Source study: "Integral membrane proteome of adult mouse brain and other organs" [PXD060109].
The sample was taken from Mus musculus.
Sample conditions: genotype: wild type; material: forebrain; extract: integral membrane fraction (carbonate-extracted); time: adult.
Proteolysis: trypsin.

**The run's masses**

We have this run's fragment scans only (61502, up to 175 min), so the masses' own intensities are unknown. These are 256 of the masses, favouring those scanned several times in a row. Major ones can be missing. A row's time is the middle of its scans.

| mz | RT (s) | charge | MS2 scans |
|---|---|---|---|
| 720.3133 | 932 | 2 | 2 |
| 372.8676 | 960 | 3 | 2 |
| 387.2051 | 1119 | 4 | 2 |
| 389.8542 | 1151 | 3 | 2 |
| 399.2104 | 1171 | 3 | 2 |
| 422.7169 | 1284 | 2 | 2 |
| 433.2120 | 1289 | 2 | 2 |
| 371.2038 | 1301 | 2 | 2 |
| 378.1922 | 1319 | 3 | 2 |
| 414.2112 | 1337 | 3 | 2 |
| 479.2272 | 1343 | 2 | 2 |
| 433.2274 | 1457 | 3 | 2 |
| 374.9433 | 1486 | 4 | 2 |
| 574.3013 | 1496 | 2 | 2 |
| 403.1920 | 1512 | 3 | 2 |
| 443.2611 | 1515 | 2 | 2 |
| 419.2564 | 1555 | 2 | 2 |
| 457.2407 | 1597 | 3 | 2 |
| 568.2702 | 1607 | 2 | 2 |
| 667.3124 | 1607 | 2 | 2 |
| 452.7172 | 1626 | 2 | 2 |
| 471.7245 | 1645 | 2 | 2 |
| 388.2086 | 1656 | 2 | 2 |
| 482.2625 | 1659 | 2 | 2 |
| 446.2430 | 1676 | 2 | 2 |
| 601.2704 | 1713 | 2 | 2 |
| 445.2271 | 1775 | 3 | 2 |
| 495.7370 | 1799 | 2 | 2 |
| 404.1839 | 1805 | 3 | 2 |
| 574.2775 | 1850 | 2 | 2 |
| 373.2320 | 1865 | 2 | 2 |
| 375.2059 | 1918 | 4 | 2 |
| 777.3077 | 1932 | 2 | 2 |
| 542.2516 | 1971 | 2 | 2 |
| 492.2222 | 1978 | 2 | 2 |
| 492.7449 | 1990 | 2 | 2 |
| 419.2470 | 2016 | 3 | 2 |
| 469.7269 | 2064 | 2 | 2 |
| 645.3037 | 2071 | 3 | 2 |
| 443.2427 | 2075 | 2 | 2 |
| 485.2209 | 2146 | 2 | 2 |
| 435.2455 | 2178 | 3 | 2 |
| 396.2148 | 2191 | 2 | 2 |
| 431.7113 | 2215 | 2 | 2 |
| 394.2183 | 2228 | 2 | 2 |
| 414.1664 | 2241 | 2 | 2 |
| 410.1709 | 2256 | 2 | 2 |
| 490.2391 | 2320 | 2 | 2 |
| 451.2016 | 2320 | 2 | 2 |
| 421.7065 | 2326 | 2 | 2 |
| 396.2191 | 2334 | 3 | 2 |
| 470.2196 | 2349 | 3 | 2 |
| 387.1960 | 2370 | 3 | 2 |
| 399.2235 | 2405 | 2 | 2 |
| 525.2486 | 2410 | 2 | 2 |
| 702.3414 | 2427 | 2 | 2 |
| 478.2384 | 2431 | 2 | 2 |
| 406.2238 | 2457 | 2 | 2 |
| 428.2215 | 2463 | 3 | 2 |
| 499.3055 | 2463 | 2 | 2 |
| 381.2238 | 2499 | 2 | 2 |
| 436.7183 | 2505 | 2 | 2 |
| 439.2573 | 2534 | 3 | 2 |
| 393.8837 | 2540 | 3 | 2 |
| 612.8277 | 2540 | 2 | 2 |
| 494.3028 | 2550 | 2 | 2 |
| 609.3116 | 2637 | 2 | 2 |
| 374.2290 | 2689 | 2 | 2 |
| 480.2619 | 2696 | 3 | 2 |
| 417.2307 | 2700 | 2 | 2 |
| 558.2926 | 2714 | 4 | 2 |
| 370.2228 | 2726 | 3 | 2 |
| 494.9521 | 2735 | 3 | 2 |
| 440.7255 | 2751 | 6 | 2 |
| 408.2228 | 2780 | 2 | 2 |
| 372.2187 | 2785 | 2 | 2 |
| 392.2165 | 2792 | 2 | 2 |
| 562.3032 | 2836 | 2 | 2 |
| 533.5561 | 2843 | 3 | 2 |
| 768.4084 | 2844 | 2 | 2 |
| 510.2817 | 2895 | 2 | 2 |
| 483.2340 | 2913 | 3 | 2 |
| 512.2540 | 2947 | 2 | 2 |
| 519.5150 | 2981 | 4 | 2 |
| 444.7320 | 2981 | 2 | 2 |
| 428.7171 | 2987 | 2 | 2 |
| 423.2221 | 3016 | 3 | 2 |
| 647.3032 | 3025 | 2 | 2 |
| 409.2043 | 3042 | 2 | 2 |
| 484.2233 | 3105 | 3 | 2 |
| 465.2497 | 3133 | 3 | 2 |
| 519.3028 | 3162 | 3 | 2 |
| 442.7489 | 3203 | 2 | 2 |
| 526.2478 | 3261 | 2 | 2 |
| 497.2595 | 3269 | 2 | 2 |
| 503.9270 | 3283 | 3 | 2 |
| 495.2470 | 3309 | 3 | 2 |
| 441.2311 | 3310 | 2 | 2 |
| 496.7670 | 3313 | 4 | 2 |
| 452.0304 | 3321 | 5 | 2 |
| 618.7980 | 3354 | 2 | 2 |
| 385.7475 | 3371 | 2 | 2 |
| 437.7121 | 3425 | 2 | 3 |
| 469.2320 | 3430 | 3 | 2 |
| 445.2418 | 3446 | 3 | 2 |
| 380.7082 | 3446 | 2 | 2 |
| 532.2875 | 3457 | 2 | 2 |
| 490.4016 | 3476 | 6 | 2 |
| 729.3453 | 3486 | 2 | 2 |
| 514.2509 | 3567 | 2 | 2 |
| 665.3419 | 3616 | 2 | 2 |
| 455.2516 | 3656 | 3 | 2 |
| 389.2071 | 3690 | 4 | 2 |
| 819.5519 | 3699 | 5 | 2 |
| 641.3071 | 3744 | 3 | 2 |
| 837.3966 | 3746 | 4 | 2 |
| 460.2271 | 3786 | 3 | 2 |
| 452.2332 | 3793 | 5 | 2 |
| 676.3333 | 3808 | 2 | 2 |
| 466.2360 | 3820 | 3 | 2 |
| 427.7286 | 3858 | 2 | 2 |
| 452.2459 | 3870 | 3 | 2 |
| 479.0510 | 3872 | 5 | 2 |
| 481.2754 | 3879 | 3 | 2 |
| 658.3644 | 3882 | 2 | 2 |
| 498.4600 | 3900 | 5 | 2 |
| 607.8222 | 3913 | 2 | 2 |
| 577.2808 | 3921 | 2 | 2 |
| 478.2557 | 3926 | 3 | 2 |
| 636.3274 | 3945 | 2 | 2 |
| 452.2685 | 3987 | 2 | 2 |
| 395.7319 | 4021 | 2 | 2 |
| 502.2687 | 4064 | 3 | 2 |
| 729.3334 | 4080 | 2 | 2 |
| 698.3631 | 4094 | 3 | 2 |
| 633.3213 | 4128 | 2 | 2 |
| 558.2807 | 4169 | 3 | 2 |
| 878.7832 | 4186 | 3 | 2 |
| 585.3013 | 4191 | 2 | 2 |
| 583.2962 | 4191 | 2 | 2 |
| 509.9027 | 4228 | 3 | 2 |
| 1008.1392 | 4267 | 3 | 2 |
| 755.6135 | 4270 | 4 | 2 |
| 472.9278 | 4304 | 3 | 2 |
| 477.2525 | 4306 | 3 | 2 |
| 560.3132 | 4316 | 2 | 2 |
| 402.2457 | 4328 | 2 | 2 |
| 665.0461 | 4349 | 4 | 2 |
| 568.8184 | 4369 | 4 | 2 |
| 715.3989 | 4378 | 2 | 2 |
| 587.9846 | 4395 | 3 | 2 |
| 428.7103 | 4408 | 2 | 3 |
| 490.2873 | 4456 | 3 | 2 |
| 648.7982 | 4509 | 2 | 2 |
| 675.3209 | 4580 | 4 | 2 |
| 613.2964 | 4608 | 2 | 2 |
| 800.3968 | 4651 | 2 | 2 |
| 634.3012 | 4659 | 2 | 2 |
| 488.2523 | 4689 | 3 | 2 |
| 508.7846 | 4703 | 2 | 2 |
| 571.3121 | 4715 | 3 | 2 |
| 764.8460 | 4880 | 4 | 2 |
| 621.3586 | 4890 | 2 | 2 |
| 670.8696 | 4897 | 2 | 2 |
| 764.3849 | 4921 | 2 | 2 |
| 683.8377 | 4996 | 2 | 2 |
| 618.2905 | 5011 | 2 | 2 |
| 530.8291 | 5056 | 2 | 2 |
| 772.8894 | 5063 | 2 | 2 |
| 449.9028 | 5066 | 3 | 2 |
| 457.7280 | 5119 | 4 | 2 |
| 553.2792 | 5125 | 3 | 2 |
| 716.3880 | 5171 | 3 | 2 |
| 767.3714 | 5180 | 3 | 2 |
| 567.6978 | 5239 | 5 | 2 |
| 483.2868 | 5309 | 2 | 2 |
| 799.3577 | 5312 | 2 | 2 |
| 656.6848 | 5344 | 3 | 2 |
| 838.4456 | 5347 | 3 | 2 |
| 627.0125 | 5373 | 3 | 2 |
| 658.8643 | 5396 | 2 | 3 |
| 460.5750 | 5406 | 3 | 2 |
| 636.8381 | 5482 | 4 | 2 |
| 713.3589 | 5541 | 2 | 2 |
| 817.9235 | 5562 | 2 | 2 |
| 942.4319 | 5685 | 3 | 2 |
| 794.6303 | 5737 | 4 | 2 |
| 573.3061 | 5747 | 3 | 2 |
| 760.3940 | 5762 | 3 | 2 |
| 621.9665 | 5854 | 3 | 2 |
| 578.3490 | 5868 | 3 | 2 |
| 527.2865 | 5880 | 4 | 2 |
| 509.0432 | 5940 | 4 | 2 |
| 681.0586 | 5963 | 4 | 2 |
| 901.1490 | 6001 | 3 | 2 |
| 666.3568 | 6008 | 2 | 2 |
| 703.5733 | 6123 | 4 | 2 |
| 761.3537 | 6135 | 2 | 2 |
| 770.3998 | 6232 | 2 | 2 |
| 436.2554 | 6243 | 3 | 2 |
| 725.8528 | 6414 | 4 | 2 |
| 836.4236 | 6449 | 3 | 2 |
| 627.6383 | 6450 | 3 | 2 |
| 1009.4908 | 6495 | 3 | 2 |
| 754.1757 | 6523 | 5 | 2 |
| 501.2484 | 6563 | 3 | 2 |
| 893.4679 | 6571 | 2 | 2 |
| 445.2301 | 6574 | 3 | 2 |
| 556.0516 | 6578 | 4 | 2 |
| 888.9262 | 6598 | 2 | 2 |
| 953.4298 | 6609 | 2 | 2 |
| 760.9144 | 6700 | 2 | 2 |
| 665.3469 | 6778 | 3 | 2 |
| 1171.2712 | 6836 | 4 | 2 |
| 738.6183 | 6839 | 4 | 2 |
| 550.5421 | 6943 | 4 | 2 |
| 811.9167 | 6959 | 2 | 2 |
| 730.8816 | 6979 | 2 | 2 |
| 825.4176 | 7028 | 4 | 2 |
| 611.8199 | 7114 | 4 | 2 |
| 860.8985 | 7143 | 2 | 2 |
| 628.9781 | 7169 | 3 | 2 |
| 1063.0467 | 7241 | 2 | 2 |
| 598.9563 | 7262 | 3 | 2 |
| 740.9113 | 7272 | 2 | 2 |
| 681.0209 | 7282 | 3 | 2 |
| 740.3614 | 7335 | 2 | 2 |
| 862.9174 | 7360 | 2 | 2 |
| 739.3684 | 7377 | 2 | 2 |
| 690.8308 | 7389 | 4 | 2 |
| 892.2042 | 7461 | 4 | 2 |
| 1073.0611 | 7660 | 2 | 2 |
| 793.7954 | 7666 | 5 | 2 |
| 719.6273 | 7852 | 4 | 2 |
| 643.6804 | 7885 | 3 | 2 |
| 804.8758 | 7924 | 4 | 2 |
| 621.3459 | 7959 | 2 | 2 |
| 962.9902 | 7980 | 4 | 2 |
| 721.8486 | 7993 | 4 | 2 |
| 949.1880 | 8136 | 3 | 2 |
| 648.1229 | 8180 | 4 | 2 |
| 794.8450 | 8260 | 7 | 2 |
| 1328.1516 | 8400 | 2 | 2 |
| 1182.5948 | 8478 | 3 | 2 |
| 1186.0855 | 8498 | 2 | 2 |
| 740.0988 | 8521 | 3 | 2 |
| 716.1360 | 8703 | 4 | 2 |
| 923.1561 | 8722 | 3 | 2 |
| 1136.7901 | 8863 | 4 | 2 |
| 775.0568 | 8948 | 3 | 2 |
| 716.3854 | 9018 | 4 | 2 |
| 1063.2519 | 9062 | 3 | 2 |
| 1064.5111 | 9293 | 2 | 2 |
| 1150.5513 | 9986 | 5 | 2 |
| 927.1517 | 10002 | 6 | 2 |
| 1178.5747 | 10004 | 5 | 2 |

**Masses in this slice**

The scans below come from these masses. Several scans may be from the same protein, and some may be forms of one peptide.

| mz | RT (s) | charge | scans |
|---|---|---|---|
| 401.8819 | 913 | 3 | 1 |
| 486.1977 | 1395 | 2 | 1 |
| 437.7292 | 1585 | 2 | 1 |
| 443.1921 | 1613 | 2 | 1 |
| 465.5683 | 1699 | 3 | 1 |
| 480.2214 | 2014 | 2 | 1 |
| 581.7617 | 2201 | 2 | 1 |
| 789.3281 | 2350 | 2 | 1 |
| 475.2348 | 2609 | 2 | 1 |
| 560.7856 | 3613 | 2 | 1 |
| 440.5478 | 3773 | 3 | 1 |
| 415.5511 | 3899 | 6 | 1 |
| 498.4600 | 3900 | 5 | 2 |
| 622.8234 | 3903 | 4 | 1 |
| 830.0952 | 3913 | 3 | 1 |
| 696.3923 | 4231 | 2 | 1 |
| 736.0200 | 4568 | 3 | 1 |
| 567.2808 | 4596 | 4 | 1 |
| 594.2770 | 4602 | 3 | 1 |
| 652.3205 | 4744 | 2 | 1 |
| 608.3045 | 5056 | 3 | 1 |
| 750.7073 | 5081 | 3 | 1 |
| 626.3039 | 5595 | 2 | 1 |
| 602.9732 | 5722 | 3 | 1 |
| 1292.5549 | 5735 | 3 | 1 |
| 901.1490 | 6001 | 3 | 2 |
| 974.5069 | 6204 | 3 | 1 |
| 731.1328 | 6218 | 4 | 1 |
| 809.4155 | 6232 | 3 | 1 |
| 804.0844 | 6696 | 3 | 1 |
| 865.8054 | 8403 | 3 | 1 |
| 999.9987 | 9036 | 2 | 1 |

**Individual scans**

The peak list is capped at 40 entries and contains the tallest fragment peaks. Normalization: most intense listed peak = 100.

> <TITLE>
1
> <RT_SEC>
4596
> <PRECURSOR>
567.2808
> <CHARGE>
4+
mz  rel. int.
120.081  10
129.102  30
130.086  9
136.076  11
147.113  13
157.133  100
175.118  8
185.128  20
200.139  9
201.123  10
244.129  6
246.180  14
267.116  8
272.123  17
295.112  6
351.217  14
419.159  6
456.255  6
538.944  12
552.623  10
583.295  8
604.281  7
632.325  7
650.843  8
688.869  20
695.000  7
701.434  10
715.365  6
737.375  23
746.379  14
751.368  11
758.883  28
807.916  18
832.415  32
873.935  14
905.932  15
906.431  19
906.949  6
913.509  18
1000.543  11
Proposed peptides:
  AIDGVM(ox)FSEGDKSPDGRIEVK, 0.99
Protein: Neural cell adhesion molecule 2 (Ncam2, O35136)
Peak annotations:
immonium F 120.081
y1-18 129.102
y1-17 130.086
y1 147.113
a2 157.133
b2 185.128
int. DK 244.129
y2 246.180
int. M(ox)F-28 267.116
int. DGV 272.123
int. M(ox)F 295.112
y6(2+) 351.217
int. DGVM(ox) 419.159
int. GRIE 456.255
y12(2+) 650.843
y6 701.434
y13(2+) 715.365
y14(2+) 758.883
y15(2+) 832.415
y16-64(2+) 873.935
y16(2+) 905.932
y16(2+) M+1 906.431
y8 913.509
y9 1000.543

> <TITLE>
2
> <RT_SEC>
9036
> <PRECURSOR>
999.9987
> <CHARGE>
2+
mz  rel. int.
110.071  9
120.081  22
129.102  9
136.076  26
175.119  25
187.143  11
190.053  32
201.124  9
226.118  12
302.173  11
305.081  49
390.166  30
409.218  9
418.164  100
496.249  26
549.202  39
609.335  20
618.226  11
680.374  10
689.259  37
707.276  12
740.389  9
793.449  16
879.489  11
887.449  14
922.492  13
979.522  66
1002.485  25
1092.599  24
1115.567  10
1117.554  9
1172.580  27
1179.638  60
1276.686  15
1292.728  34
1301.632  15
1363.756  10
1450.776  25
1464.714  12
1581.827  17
Proposed peptides:
  (ac)-M(ox)DLMSALSLGELALSFSR, 0.99
Protein: Trimeric intracellular cation channel type A (Tmem38a, Q3TMP8)
Peak annotations:
immonium F 120.081
y1 175.119
b1 190.053
int. LS 201.124
b2 305.081
a3 390.166
y3 409.218
b3 418.164
y4 496.249
b4 549.202
y5 609.335
b5-18 618.226
y6 680.374
b6-18 689.259
b6 707.276
y7 793.449
y8 922.492
y9 979.522
y10 1092.599
y11 1179.638
y12 1292.728
b12-18 1301.632
y13 1363.756
y14 1450.776
y15 1581.827
Looks chimeric with: TLSSSTQASIEIDSLYEGIDFYTSITR, 3+, precursor 999.82. Ions: b3 302.173, y6 740.389, y8 1002.485, y9 1115.567

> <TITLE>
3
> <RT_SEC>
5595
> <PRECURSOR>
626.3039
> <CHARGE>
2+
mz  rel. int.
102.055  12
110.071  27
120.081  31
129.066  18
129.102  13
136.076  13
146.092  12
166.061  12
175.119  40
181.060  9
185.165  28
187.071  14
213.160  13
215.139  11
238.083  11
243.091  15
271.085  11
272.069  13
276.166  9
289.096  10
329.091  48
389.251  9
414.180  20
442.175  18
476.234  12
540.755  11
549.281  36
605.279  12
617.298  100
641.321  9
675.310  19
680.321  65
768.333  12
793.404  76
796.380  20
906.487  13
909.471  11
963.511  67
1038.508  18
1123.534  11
Proposed peptides:
  QC(cam)GLLMC(cam)ITR, 0.99
Protein: Neural cell adhesion molecule 2 (Ncam2, O35136)
Peak annotations:
y1 175.119
int. IT 215.139
b2-18 271.085
b2-17 272.069
y2 276.166
b2 289.096
b3-17 329.091
y3 389.251
b4-17 442.175
y4 549.281
precursor-18(2+) 617.298
y5 680.321
y6 793.404
y7 906.487
y8 963.511
y9 1123.534

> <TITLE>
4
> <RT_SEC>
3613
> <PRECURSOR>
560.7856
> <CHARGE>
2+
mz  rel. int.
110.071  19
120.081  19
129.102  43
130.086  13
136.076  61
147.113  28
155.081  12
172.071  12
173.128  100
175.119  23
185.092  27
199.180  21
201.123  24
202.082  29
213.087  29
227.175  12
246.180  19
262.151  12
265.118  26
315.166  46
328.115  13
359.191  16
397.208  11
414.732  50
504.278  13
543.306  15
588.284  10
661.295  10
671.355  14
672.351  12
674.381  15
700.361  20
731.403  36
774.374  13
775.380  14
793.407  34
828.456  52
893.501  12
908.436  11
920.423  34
Proposed peptides:
  YEPGAVELSR, 0.99
Protein: Trimeric intracellular cation channel type A (Tmem38a, Q3TMP8)
Peak annotations:
immonium Y 136.076
y1 175.119
y2 262.151
a2 265.118
y8(2+) 414.732
y4 504.278
y6 674.381
y7 731.403
y8 828.456

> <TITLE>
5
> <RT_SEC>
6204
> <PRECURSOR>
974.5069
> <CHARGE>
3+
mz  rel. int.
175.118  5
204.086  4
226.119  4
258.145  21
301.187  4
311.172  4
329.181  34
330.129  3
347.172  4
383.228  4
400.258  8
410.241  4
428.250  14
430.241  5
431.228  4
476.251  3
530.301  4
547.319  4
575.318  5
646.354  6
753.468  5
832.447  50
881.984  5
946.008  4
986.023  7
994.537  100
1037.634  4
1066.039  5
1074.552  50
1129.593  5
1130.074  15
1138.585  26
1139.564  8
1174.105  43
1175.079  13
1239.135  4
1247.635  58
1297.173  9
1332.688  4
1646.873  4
Proposed peptides:
  SGLAVFAQC(cam)PQVPASQNEQRPLLPASR, 0.99
Protein: Isoform 2 of Syntaphilin (Snph, Q80U23-2)
Peak annotations:
y1 175.118
int. PQ 226.119
b3 258.145
a4 301.187
b4-18 311.172
b4 329.181
int. FAQ 347.172
a5 400.258
b5-18 410.241
b5 428.250
y4 430.241
b6 575.318
b7 646.354
y7 753.468
y15(2+) 832.447
y16(2+) 881.984
y17(2+) 946.008
y18-17(2+) 986.023
y18(2+) 994.537
y19-17(2+) 1066.039
y19(2+) 1074.552
y20-17(2+) 1130.074
y20(2+) 1138.585
y21(2+) 1174.105
y22(2+) 1247.635
y23(2+) 1297.173
y24(2+) 1332.688
y15-17 1646.873

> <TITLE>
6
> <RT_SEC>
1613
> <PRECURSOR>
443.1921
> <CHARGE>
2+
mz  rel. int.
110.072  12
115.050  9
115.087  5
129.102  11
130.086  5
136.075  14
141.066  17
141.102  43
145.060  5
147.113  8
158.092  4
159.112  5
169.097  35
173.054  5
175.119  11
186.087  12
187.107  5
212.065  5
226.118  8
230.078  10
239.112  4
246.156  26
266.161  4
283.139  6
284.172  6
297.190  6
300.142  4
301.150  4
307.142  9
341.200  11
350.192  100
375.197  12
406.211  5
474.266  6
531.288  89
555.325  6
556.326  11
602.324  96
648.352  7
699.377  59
Proposed peptides:
  DGGSYVC(cam)K, 0.90
Protein: Neural cell adhesion molecule 2 (Ncam2, O35136)
Peak annotations:
y1-18 129.102
y1-17 130.086
immonium Y 136.075
a2 145.060
y1 147.113
b2 173.054
b3-18 212.065
b3 230.078
y2 307.142
y3 406.211
Looks chimeric with: GGAPAGVEAR, 2+, precursor 442.73. Ions: b2 115.050, y1 175.119, b3 186.087, y2 246.156, b4 283.139, y3 375.197, y4 474.266, y5 531.288, y6 602.324, y7 699.377

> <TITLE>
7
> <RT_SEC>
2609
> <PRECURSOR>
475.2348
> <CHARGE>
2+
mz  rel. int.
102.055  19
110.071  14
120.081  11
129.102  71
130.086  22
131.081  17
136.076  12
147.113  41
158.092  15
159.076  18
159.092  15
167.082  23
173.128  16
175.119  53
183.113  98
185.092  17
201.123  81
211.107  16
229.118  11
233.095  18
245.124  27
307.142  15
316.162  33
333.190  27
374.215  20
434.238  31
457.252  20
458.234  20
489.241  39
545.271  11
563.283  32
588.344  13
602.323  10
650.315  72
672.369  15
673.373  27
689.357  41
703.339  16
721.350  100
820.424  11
Proposed peptides:
  EVASETWK, 0.99
Protein: Neural cell adhesion molecule 2 (Ncam2, O35136)
Peak annotations:
a1 102.055
y1-18 129.102
y1-17 130.086
int. AS-28 131.081
y1 147.113
int. AS 159.076
immonium W 159.092
a2 201.123
b2-18 211.107
b2 229.118
y2-17 316.162
y2 333.190
y3 434.238
y4-18 545.271
y4 563.283
y5 650.315
y6-18 703.339
y6 721.350
y7 820.424

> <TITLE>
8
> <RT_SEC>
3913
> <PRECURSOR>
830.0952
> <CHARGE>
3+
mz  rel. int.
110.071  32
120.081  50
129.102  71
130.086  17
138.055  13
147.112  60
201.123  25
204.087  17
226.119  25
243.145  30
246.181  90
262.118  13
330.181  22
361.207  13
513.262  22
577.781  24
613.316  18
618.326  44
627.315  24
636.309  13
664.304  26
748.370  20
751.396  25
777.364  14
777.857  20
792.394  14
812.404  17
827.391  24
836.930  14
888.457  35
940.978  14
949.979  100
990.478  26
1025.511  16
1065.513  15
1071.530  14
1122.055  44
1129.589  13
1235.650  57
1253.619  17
Proposed peptides:
  ISFNKPESHGGVPIHHYQVDVK, 0.99
Protein: Neural cell adhesion molecule 2 (Ncam2, O35136)
Peak annotations:
immonium H 110.071
immonium F 120.081
y1-18 129.102
y1-17 130.086
y1 147.112
b2 201.123
int. NK 243.145
y2 246.181
int. FN 262.118
b3-18 330.181
y3 361.207
y8(2+) 513.262
b11(2+) 577.781
y10(2+) 618.326
b12(2+) 627.315
y6 751.396
b15-17(2+) 792.394
y15(2+) 836.930
y7 888.457
y17-18(2+) 940.978
y17(2+) 949.979
y8 1025.511
b20(2+) 1122.055
y10 1235.650
b12 1253.619

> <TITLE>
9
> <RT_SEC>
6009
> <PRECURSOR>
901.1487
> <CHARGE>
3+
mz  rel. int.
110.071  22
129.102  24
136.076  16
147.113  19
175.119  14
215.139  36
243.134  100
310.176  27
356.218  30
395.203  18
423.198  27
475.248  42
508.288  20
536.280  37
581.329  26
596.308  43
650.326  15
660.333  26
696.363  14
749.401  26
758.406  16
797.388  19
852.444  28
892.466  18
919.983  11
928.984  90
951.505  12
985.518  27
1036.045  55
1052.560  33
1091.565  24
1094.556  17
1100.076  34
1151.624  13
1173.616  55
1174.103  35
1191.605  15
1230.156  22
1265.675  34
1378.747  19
Proposed peptides:
  IEIFQTLPVREPSPPSIHGQPSSGK, 0.99
Protein: Neural cell adhesion molecule 2 (Ncam2, O35136)
Peak annotations:
immonium H 110.071
y1-18 129.102
y1 147.113
a2 215.139
b2 243.134
b3 356.218
int. SIHG 395.203
y5 475.248
y12(2+) 596.308
y7 660.333
y8 797.388
y9-18 892.466
y18-18(2+) 919.983
y18(2+) 928.984
y19(2+) 985.518
y20(2+) 1036.045
y21-17(2+) 1091.565
y11 1094.556
y21(2+) 1100.076
y22(2+) 1173.616
y12 1191.605
y23(2+) 1230.156

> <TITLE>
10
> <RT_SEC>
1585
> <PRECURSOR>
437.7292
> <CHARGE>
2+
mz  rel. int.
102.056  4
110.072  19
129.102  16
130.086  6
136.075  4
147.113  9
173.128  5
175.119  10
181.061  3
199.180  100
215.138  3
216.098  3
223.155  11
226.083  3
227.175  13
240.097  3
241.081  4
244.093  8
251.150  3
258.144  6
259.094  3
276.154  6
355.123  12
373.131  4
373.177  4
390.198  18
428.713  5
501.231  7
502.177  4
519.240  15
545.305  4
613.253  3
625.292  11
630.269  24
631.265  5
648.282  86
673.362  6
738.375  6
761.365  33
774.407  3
Proposed peptides:
  LIEENEK, 0.99
Protein: Neural cell adhesion molecule 2 (Ncam2, O35136) (or a close relative)
Peak annotations:
immonium E 102.056
y1-18 129.102
y1-17 130.086
y1 147.113
a2 199.180
int. EN-28 216.098
int. EN-18 226.083
b2 227.175
int. EE-18 241.081
int. EN 244.093
y2-18 258.144
int. EE 259.094
y2 276.154
y3 390.198
y4-18 501.231
int. EENE 502.177
y4 519.240
y5-18 630.269
y5 648.282
y6 761.365

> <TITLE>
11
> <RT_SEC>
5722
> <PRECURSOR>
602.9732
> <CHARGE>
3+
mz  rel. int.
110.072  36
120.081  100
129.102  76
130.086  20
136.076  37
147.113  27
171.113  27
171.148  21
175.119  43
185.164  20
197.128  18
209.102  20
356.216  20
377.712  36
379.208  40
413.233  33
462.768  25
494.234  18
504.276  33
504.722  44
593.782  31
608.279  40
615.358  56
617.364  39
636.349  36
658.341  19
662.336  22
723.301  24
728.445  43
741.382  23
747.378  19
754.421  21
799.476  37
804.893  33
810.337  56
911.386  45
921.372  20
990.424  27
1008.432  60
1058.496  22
Proposed peptides:
  KMILEIAPTSDNDFGR, 0.99
Protein: Neural cell adhesion molecule 2 (Ncam2, O35136)
Peak annotations:
immonium F 120.081
y1 175.119
int. ILE 356.216
y3 379.208
y4 494.234
y9(2+) 504.722
y5 608.279
b5 615.358
y6 723.301
b6 728.445
b7 799.476
y7 810.337
y8 911.386
y9-18 990.424
y9 1008.432

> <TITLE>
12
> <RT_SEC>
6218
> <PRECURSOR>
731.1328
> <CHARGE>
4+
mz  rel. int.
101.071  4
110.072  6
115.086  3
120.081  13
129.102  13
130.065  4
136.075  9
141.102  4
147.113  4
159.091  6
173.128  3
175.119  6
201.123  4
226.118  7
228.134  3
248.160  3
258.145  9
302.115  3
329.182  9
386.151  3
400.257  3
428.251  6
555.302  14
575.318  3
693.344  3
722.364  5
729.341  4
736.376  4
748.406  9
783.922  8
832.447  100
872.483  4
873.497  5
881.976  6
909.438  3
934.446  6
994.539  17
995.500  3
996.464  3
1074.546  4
Same neutral mass as scan 5, in a different charge state and at about the same time. The peaks in common include scan 5's b4, b5, b6, y1, y15(2+), y16(2+), y18(2+) and y19(2+).
Proposed peptides:
  SGLAVFAQC(cam)PQVPASQNEQRPLLPASR, 0.90
Protein: Isoform 2 of Syntaphilin (Snph, Q80U23-2)
Peak annotations:
immonium Q 101.071
immonium F 120.081
y1 175.119
int. PQ 226.118
int. QV 228.134
b3 258.145
b4 329.182
int. QC(cam)P 386.151
a5 400.257
b5 428.251
y15(3+) 555.302
b6 575.318
y13(2+) 748.406
y14(2+) 783.922
y15(2+) 832.447
y16(2+) 881.976
b9 934.446
y18(2+) 994.539
y19(2+) 1074.546

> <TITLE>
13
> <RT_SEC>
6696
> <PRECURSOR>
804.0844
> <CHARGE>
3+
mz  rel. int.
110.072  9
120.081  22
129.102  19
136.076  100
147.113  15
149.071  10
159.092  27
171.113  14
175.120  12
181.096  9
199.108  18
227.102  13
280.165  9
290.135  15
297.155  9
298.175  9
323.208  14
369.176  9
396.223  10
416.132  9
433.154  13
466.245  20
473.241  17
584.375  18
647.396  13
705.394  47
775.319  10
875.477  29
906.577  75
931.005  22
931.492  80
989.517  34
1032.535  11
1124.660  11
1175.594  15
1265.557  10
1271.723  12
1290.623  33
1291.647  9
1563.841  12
Proposed peptides:
  LGYSEPTVYEFSMPPKPNIIK, 0.90
Protein: Neural cell adhesion molecule 2 (Ncam2, O35136)
Peak annotations:
immonium F 120.081
y1-18 129.102
immonium Y 136.076
y1 147.113
b2 171.113
int. PTV-18 280.165
int. PTV 298.175
int. PPK 323.208
y5 584.375
y8 906.577
y16(2+) 931.005
y10 1124.660
y11 1271.723
y13 1563.841

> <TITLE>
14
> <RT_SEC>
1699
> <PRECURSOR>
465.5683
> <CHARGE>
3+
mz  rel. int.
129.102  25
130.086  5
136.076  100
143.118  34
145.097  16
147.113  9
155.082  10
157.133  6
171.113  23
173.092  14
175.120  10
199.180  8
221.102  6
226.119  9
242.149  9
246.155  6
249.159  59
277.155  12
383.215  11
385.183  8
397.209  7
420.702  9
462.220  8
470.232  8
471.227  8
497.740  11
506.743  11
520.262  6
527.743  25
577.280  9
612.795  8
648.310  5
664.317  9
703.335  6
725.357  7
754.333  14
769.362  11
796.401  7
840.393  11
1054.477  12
Proposed peptides:
  VAAVN(deam)GKGQGDYSK, 0.99
Protein: Neural cell adhesion molecule 2 (Ncam2, O35136)
Peak annotations:
y1-18 129.102
y1-17 130.086
immonium Y 136.076
a2 143.118
y1 147.113
b2 171.113
b3 242.149
y3 397.209
y9(2+) 470.232
y10(2+) 527.743
y11(2+) 577.280
y12(2+) 612.795
y13(2+) 648.310
y7 754.333
y10 1054.477

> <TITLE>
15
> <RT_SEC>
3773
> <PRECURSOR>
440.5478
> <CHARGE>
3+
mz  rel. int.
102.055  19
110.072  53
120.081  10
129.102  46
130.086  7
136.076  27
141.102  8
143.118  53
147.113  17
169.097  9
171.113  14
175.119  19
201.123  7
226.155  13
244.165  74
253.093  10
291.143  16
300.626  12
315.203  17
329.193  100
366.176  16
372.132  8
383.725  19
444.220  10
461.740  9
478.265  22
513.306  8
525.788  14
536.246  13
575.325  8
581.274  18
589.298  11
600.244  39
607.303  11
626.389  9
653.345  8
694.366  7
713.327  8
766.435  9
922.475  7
Proposed peptides:
  SM(ox)HLDIEYAPK, 0.99
Protein: Neural cell adhesion molecule 2 (Ncam2, O35136)
Peak annotations:
immonium E 102.055
immonium H 110.072
y1-18 129.102
y1-17 130.086
immonium Y 136.076
y1 147.113
y2-18 226.155
y2 244.165
b5(2+) 300.626
y3 315.203
int. HLD 366.176
b3 372.132
y4 478.265
b5-64 536.246
y5-18 589.298
b5 600.244
y5 607.303
b6 713.327
Looks chimeric with: GIVKDIIHDPGR, 3+, precursor 440.59. Ions: b2 171.113, y1 175.119, y3 329.193, y4 444.220, b5 513.306, y5 581.274, b6 626.389, y6 694.366, y8 922.475

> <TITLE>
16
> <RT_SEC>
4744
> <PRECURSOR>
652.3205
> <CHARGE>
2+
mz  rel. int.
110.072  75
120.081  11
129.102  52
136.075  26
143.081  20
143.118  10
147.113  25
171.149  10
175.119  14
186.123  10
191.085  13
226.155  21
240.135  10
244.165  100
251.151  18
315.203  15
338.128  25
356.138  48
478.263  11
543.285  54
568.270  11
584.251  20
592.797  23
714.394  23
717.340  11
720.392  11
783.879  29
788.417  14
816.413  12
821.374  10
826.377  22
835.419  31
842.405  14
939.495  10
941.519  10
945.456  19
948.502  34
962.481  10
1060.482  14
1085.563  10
Against scan 15, the neutral mass is about 16.00 Da lighter. Recurring here: scan 15's y1, y2, y3 and y4. Moved by the same mass: that scan's b3 to 356.138, b5 to 584.251.
Proposed peptides:
  SMHLDIEYAPK, 0.99
Protein: Neural cell adhesion molecule 2 (Ncam2, O35136)
Peak annotations:
immonium H 110.072
y1-18 129.102
immonium Y 136.075
y1 147.113
a2 191.085
y2-18 226.155
y2 244.165
int. HL 251.151
y3 315.203
b3-18 338.128
b3 356.138
y4 478.263
y9(2+) 543.285
b5 584.251
y6 720.392
b7 826.377
y7 835.419
y8 948.502
b9 1060.482
y9 1085.563

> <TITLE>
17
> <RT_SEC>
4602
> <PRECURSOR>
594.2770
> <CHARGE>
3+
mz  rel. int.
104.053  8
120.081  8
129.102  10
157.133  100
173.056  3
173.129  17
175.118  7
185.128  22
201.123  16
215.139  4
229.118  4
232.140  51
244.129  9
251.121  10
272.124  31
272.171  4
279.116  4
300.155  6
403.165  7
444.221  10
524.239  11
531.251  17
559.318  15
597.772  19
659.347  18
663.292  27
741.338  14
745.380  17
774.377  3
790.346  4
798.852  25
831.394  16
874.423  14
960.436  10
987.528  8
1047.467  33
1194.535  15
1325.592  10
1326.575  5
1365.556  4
Proposed peptides:
  AIDGVMFSEGDKSPDGR, 0.99
Protein: Neural cell adhesion molecule 2 (Ncam2, O35136)
Peak annotations:
immonium M 104.053
immonium F 120.081
a2 157.133
int. DG 173.056
y1 175.118
b2 185.128
int. ID-28 201.123
int. ID 229.118
y2 232.140
int. DK 244.129
int. MF-28 251.121
int. DGV 272.124
int. MF 279.116
b3 300.155
int. DGVM 403.165
y4 444.221
y10(2+) 524.239
y5 531.251
y11(2+) 597.772
y6 659.347
y12(2+) 663.292
y14(2+) 741.338
y7 774.377
y15(2+) 798.852
y8 831.394
y9 960.436
y10 1047.467
y11 1194.535

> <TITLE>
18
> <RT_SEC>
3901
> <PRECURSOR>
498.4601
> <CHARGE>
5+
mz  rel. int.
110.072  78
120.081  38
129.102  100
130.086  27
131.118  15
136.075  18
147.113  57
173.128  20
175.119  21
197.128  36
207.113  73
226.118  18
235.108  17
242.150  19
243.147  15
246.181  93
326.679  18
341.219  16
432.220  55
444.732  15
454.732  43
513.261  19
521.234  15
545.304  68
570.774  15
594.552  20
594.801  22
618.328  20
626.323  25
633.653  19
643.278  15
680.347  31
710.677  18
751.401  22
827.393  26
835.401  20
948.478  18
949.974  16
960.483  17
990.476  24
The same neutral mass as scan 8, at another charge and at about the same time. Recurring here: scan 8's y1, y2, y6, y8(2+), y10(2+) and y17(2+).
Proposed peptides:
  ISFNKPESHGGVPIHHYQVDVK, 0.90
Protein: Neural cell adhesion molecule 2 (Ncam2, O35136)
Peak annotations:
immonium H 110.072
immonium F 120.081
y1-18 129.102
y1-17 130.086
immonium Y 136.075
y1 147.113
a2 173.128
y2 246.181
y7(2+) 444.732
y8(2+) 513.261
y10(2+) 618.328
y17(3+) 633.653
y6 751.401
y17(2+) 949.974

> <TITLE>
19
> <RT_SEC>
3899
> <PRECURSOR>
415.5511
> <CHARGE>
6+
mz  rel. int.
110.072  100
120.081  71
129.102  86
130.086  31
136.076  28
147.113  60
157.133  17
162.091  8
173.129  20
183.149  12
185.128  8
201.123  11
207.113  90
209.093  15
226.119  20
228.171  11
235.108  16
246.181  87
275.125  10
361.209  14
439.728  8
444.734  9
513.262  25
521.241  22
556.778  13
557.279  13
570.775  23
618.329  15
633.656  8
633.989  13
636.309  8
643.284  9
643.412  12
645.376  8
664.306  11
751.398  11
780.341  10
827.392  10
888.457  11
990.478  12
Same neutral mass as scan 8, in a different charge state and at about the same time. Shared peaks include that scan's b2, y1, y2, y3, y6, y7, y8(2+) and y10(2+).
Proposed peptides:
  ISFNKPESHGGVPIHHYQVDVK, 0.90
Protein: Neural cell adhesion molecule 2 (Ncam2, O35136)
Peak annotations:
immonium H 110.072
immonium F 120.081
y1-18 129.102
y1-17 130.086
immonium Y 136.076
y1 147.113
a2 173.129
b2 201.123
int. SF-28 207.113
y2-18 228.171
int. SF 235.108
y2 246.181
int. HH 275.125
y3 361.209
y7(2+) 444.734
y8(2+) 513.262
y10(2+) 618.329
y17(3+) 633.656
y17(3+) M+1 633.989
y6 751.398
y7 888.457

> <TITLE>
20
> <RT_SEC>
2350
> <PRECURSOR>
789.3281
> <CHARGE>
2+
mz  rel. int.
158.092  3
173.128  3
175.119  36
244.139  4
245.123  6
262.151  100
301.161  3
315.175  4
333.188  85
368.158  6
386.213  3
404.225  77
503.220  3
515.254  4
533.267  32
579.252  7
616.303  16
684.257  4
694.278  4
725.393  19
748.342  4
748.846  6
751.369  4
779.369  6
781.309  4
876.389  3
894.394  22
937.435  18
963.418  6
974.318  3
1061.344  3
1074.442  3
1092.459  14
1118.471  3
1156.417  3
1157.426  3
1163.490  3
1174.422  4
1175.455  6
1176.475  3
Proposed peptides:
  LSDSGRYDC(triox)EAASR, 0.90
Protein: Neural cell adhesion molecule 2 (Ncam2, O35136)
Peak annotations:
y1-17 158.092
a2 173.128
y1 175.119
y2-18 244.139
y2-17 245.123
y2 262.151
int. SGR 301.161
y3-18 315.175
y3 333.188
y4-18 386.213
y4 404.225
y5-18 515.254
y5 533.267
b6 616.303
y6 684.257
a7 751.369
b7 779.369
b8-18 876.389
b8 894.394
b10-18 1156.417
b10-18 M+1 1157.426
b10 1174.422

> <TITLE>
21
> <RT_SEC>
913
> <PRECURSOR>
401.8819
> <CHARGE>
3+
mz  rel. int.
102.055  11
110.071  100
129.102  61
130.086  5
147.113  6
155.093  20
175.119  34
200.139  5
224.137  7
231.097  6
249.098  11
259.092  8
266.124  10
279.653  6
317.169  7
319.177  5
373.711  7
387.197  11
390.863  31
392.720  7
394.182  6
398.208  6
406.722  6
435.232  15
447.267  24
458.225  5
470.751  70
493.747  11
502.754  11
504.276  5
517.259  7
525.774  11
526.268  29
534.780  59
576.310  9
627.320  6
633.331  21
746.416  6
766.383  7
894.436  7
Proposed peptides:
  AKEELGEGSRK, 0.99
Protein: Trimeric intracellular cation channel type A (Tmem38a, Q3TMP8)
Peak annotations:
immonium E 102.055
y1-18 129.102
y1-17 130.086
y1 147.113
b2 200.139
y4(2+) 224.137
y5-18(2+) 279.653
y6(2+) 317.169
y7(2+) 373.711
y4 447.267
b4 458.225
y9-18(2+) 493.747
y9(2+) 502.754
y5 576.310
y6 633.331
y7 746.416

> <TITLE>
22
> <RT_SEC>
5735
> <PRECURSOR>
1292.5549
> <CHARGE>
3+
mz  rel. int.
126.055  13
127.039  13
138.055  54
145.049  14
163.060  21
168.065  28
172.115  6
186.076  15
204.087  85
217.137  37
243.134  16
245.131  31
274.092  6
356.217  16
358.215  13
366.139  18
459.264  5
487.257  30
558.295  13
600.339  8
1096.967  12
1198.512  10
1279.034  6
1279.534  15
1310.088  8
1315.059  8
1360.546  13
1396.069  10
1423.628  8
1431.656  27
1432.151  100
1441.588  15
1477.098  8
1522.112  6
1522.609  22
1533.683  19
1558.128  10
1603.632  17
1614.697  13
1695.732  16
Proposed peptides: no peptide assigned

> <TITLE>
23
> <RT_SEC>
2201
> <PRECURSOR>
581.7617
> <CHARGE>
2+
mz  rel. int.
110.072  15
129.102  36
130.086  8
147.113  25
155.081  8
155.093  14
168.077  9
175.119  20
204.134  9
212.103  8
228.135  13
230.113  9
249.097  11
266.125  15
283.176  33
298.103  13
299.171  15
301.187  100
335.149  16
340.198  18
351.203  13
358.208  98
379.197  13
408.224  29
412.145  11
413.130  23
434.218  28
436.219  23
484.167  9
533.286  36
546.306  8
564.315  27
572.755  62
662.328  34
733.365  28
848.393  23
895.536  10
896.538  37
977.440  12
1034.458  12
Proposed peptides:
  QGEDAEVVC(cam)R, 0.99
Protein: Neural cell adhesion molecule 2 (Ncam2, O35136)
Peak annotations:
b2-18 168.077
y1 175.119
b3-17 298.103
y2 335.149
b4-18 412.145
b4-17 413.130
y3 434.218
b5-17 484.167
y4 533.286
precursor-18(2+) 572.755
y5 662.328
y6 733.365
y7 848.393
y8 977.440
y9 1034.458

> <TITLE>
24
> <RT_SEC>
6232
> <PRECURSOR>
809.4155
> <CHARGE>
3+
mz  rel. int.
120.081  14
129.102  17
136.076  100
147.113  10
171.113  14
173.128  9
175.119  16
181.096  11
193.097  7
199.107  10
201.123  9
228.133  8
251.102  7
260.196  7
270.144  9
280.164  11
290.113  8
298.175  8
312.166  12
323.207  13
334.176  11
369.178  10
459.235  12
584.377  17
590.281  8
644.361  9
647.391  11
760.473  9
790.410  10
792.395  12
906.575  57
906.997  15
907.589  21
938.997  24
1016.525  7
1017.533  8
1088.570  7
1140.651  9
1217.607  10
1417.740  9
Relative to scan 13, this peptide measures about 15.99 Da heavier. The peaks in common include scan 13's b2, y1, y5 and y8. Moved by the same mass, divided by the ion's charge: that scan's y10 to 1140.651, y16(2+) to 938.997.
Proposed peptides:
  LGYSEPTVYEFSM(ox)PPKPNIIK, 0.99
Protein: Neural cell adhesion molecule 2 (Ncam2, O35136)
Peak annotations:
immonium F 120.081
y1-18 129.102
immonium Y 136.076
y1 147.113
b2 171.113
int. TV-28 173.128
int. PT-18 181.096
int. PT 199.107
int. TV 201.123
int. NI 228.133
int. YS 251.102
y2 260.196
int. PTV-18 280.164
int. PTV 298.175
int. PPK 323.207
b3 334.176
y5 584.377
int. PTVYE 590.281
y11(2+) 644.361
int. PPKPNI 647.391
y13(2+) 790.410
y8 906.575
y16-64(2+) 906.997
y16(2+) 938.997
y10 1140.651

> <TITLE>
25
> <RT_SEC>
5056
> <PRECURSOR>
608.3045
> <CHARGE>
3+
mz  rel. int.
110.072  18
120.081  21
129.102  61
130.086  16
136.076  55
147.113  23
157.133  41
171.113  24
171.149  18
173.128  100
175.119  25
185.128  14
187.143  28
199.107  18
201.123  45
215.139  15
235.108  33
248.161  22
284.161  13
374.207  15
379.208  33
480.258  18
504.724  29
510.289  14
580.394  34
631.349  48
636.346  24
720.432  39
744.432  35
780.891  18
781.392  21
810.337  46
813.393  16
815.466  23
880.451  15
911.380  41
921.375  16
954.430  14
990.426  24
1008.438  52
Against scan 11, this peptide measures about 15.99 Da heavier. Shared peaks include scan 11's y1, y3, y7, y8, y9 and y9(2+). Shifted by that mass: scan 11's b5 to 631.349, b6 to 744.432, b7 to 815.466.
Proposed peptides:
  KM(ox)ILEIAPTSDNDFGR, 0.90
Protein: Neural cell adhesion molecule 2 (Ncam2, O35136)
Peak annotations:
immonium F 120.081
y1 175.119
int. M(ox)IL 374.207
y3 379.208
y9(2+) 504.724
b5 631.349
b6 744.432
y7 810.337
b7 815.466
y8 911.380
y9-18 990.426
y9 1008.438

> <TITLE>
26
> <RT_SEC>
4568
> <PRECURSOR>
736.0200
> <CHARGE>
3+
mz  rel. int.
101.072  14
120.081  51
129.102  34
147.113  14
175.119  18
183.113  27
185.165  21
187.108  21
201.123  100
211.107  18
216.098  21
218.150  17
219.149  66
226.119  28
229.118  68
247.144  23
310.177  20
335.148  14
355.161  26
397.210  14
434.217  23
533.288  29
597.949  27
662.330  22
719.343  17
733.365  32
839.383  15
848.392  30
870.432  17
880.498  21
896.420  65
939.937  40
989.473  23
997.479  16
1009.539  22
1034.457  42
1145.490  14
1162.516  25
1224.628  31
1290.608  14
Compared with scan 23, this peptide measures about 1043.53 Da heavier. Recurring here: scan 23's y1, y2, y3, y4, y5, y6, y7 and y9.
Proposed peptides:
  EVVSPQEFKQGEDAEVVC(cam)R, 0.99
Protein: Neural cell adhesion molecule 2 (Ncam2, O35136)
Peak annotations:
immonium Q 101.072
immonium F 120.081
y1 175.119
int. VS 187.108
a2 201.123
b2-18 211.107
int. PQ 226.119
b2 229.118
b3-18 310.177
y2 335.148
int. PQE 355.161
b4-18 397.210
y3 434.217
y4 533.288
y5 662.330
y12(2+) 719.343
y6 733.365
y14-17(2+) 839.383
y7 848.392
y15(2+) 896.420
y16(2+) 939.937
y17(2+) 989.473
y9 1034.457
y10-17 1145.490
y10 1162.516
y11 1290.608

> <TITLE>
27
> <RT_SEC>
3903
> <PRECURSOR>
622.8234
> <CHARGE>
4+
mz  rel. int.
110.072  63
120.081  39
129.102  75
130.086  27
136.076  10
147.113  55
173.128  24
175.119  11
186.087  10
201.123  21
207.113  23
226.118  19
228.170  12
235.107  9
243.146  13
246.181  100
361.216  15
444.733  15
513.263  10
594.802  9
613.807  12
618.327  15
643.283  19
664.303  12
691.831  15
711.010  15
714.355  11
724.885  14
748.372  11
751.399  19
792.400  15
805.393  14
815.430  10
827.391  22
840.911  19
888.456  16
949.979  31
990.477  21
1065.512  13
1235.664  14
Same neutral mass as scan 18, at another charge and at about the same time. Recurring here: scan 18's y1, y2, y6, y7(2+), y8(2+), y10(2+) and y17(2+).
Proposed peptides:
  ISFNKPESHGGVPIHHYQVDVK, 0.99
Protein: Neural cell adhesion molecule 2 (Ncam2, O35136)
Peak annotations:
immonium H 110.072
immonium F 120.081
y1-18 129.102
y1-17 130.086
immonium Y 136.076
y1 147.113
a2 173.128
b2 201.123
int. SF-28 207.113
y2-18 228.170
int. SF 235.107
int. NK 243.146
y2 246.181
y7(2+) 444.733
y8(2+) 513.263
y10(2+) 618.327
y13(2+) 724.885
b20(3+) 748.372
y6 751.399
y21(3+) 792.400
y7 888.456
y17(2+) 949.979

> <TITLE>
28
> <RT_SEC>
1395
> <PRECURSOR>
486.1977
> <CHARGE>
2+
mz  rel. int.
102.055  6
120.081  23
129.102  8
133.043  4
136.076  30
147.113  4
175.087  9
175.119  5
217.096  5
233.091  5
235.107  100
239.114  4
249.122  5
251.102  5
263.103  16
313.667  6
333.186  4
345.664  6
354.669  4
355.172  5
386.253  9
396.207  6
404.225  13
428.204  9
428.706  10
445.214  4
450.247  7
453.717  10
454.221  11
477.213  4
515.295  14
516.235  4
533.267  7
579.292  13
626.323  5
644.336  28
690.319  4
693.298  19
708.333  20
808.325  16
Compared with scan 20, this peptide measures about 606.26 Da lighter. Recurring here: that scan's y1, y3, y4 and y5.
Proposed peptides:
  YDC(cam)EAASR, 0.99
Protein: Neural cell adhesion molecule 2 (Ncam2, O35136)
Peak annotations:
immonium E 102.055
immonium C(cam) 133.043
immonium Y 136.076
y1 175.119
a2 251.102
y3 333.186
y4 404.225
y5 533.267
y6 693.298
y7 808.325

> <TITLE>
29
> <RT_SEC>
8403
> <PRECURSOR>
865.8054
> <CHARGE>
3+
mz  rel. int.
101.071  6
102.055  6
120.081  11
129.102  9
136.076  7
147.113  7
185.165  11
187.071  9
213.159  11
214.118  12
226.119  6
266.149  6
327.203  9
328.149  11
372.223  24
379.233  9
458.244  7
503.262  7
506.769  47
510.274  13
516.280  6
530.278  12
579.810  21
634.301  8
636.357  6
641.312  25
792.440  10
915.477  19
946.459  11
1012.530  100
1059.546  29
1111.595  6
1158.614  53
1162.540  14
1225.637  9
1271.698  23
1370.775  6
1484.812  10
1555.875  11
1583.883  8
Proposed peptides:
  GEIDFRDIIVIVNVPPAIMMPQK, 0.99
Protein: Neural cell adhesion molecule 2 (Ncam2, O35136)
Peak annotations:
immonium Q 101.071
immonium E 102.055
immonium F 120.081
y1-18 129.102
y1 147.113
int. IV-28 185.165
b2 187.071
int. IV 213.159
int. VN 214.118
int. PQ 226.119
int. PPA 266.149
int. IVN 327.203
y3 372.223
int. PPAI 379.233
y8(2+) 458.244
y4 503.262
y9(2+) 506.769
int. PPAIM 510.274
b9(2+) 530.278
b10(2+) 579.810
y5 634.301
b11(2+) 636.357
int. PPAIMM 641.312
b14(2+) 792.440
y8 915.477
b8 946.459
y9 1012.530
b9 1059.546
y10 1111.595
b10 1158.614
y11 1225.637
b11 1271.698
b12 1370.775
b13 1484.812
a14 1555.875
b14 1583.883

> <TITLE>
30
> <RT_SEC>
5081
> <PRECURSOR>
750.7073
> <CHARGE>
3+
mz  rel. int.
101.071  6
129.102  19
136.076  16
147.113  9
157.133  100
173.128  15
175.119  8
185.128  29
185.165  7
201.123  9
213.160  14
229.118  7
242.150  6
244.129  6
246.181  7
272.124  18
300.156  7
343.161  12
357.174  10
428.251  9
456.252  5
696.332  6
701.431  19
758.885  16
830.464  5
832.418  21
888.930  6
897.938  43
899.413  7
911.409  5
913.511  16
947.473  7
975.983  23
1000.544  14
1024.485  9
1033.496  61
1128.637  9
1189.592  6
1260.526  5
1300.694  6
Compared with scan 1, the neutral mass is about 15.99 Da lighter. The peaks in common include that scan's b2, y1, y2, y6, y8, y9, y14(2+) and y15(2+). Moved by the same mass, divided by the ion's charge: that scan's y16(2+) to 897.938.
Proposed peptides:
  AIDGVMFSEGDKSPDGRIEVK, 0.99
Protein: Neural cell adhesion molecule 2 (Ncam2, O35136)
Peak annotations:
y1-18 129.102
y1 147.113
a2 157.133
b2 185.128
int. ID-28 201.123
int. ID 229.118
int. DK 244.129
y2 246.181
int. DGV 272.124
b3 300.156
b4 357.174
y6 701.431
y14(2+) 758.885
y15(2+) 832.418
y16-18(2+) 888.930
y16(2+) 897.938
y8 913.511
y17(2+) 947.473
y18(2+) 975.983
y9 1000.544
y19-18(2+) 1024.485
y19(2+) 1033.496
y10 1128.637
y12 1300.694

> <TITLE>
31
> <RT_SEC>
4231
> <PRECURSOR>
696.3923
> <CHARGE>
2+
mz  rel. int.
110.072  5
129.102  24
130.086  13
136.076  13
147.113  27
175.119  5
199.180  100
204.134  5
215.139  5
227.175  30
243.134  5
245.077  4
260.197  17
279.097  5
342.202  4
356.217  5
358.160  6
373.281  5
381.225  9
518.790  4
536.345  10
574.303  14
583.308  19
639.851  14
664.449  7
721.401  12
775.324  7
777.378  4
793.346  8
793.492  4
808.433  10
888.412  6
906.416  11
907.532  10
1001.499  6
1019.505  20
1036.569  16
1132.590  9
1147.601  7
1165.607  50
Against scan 10, the neutral mass is about 517.33 Da heavier. Shared peaks include that scan's b2 and y1. Moved by the same mass: scan 10's y2 to 793.492 (y6 here), y3 to 907.532 (y7 here), y4 to 1036.569 (y8 here), y5 to 1165.607 (y9 here).
Proposed peptides:
  LIEENEKYILK, 0.99
Protein: Neural cell adhesion molecule 2 (Ncam2, O35136)
Peak annotations:
y1-18 129.102
y1-17 130.086
immonium Y 136.076
y1 147.113
a2 199.180
int. IE-28 215.139
b2 227.175
int. IE 243.134
y2 260.197
b3 356.217
y3 373.281
y8(2+) 518.790
y4 536.345
y9-18(2+) 574.303
y9(2+) 583.308
y10(2+) 639.851
y6 793.492
y7 907.532
b8-18 1001.499
b8 1019.505
y8 1036.569
b9 1132.590
y9-18 1147.601
y9 1165.607

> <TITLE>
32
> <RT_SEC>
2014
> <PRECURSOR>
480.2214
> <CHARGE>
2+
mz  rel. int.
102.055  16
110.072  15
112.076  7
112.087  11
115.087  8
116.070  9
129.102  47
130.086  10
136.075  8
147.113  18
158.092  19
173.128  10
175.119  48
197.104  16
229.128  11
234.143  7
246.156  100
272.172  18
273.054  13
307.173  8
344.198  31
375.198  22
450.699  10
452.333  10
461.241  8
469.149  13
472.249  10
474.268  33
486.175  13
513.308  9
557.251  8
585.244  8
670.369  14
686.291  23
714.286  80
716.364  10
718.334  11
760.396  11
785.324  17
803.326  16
Proposed peptides:
  C(pyrocam)EGRVEAR, 0.75
  another sequence or form, 0.25
Protein: Neural cell adhesion molecule 2 (Ncam2, O35136), if the peptide is right
Peak annotations:
immonium E 102.055
immonium R-17 112.087
y1-17 158.092
y1 175.119
y2-17 229.128
y2 246.156
b2 273.054
y5-17(2+) 307.173
y6(2+) 344.198
y3 375.198
b4-17 469.149
y4 474.268
b4 486.175
a5 557.251
b5 585.244
y6-17 670.369
a6 686.291
b6 714.286
b7 785.324

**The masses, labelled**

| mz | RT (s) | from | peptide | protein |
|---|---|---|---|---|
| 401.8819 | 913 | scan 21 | AKEELGEGSRK | Tmem38a |
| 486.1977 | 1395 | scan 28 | YDC(cam)EAASR | Ncam2 |
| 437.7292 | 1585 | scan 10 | LIEENEK | Ncam2 (or a close relative) |
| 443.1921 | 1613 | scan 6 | DGGSYVC(cam)K | Ncam2 |
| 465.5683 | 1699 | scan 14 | VAAVN(deam)GKGQGDYSK | Ncam2 |
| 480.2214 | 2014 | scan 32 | C(pyrocam)EGRVEAR (uncertain) | Ncam2, if the peptide is right |
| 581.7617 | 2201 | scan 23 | QGEDAEVVC(cam)R | Ncam2 |
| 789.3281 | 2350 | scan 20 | LSDSGRYDC(triox)EAASR | Ncam2 |
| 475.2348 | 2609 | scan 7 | EVASETWK | Ncam2 |
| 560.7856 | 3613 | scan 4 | YEPGAVELSR | Tmem38a |
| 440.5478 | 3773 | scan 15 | SM(ox)HLDIEYAPK | Ncam2 |
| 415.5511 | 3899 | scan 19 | ISFNKPESHGGVPIHHYQVDVK | Ncam2 |
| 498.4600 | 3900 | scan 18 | ISFNKPESHGGVPIHHYQVDVK | Ncam2 |
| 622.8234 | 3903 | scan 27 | ISFNKPESHGGVPIHHYQVDVK | Ncam2 |
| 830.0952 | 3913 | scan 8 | ISFNKPESHGGVPIHHYQVDVK | Ncam2 |
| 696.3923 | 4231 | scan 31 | LIEENEKYILK | Ncam2 |
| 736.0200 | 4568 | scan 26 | EVVSPQEFKQGEDAEVVC(cam)R | Ncam2 |
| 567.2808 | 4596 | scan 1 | AIDGVM(ox)FSEGDKSPDGRIEVK | Ncam2 |
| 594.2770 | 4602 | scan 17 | AIDGVMFSEGDKSPDGR | Ncam2 |
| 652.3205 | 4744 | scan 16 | SMHLDIEYAPK | Ncam2 |
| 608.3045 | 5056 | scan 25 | KM(ox)ILEIAPTSDNDFGR | Ncam2 |
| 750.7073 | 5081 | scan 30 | AIDGVMFSEGDKSPDGRIEVK | Ncam2 |
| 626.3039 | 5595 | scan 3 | QC(cam)GLLMC(cam)ITR | Ncam2 |
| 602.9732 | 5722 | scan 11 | KMILEIAPTSDNDFGR | Ncam2 |
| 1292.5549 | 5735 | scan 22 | unknown | - |
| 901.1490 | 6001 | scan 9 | IEIFQTLPVREPSPPSIHGQPSSGK | Ncam2 |
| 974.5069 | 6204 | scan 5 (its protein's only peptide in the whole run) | SGLAVFAQC(cam)PQVPASQNEQRPLLPASR | Snph (rests on one peptide) |
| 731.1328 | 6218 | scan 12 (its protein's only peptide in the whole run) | SGLAVFAQC(cam)PQVPASQNEQRPLLPASR | Snph (rests on one peptide) |
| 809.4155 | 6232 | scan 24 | LGYSEPTVYEFSM(ox)PPKPNIIK | Ncam2 |
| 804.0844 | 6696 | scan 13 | LGYSEPTVYEFSMPPKPNIIK | Ncam2 |
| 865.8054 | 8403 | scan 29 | GEIDFRDIIVIVNVPPAIMMPQK | Ncam2 |
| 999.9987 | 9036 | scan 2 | (ac)-M(ox)DLMSALSLGELALSFSR | Tmem38a |

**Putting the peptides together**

- Scans 1, 3, 6, 7, 8, 9, 10, 11, 13, 14, 15, 16, 17, 18, 19, 20, 23, 24, 25, 26, 27, 28, 29, 30 and 31: 18 peptides of Neural cell adhesion molecule 2 (Ncam2, O35136). These scans cover residues 119-137, 194-216, 250-260, 275-282, 337-357, 372-385, 392-402, 457-472, 514-543, 569-607, 672-692 and 728-737 of its 837 residues. 1 of the peptides could also come from a close relative. Scan 32 may belong here too.
- Scans 2, 4 and 21: 3 peptides of Trimeric intracellular cation channel type A (Tmem38a, Q3TMP8). These scans cover residues 1-18, 39-48 and 281-291 of its 298 residues.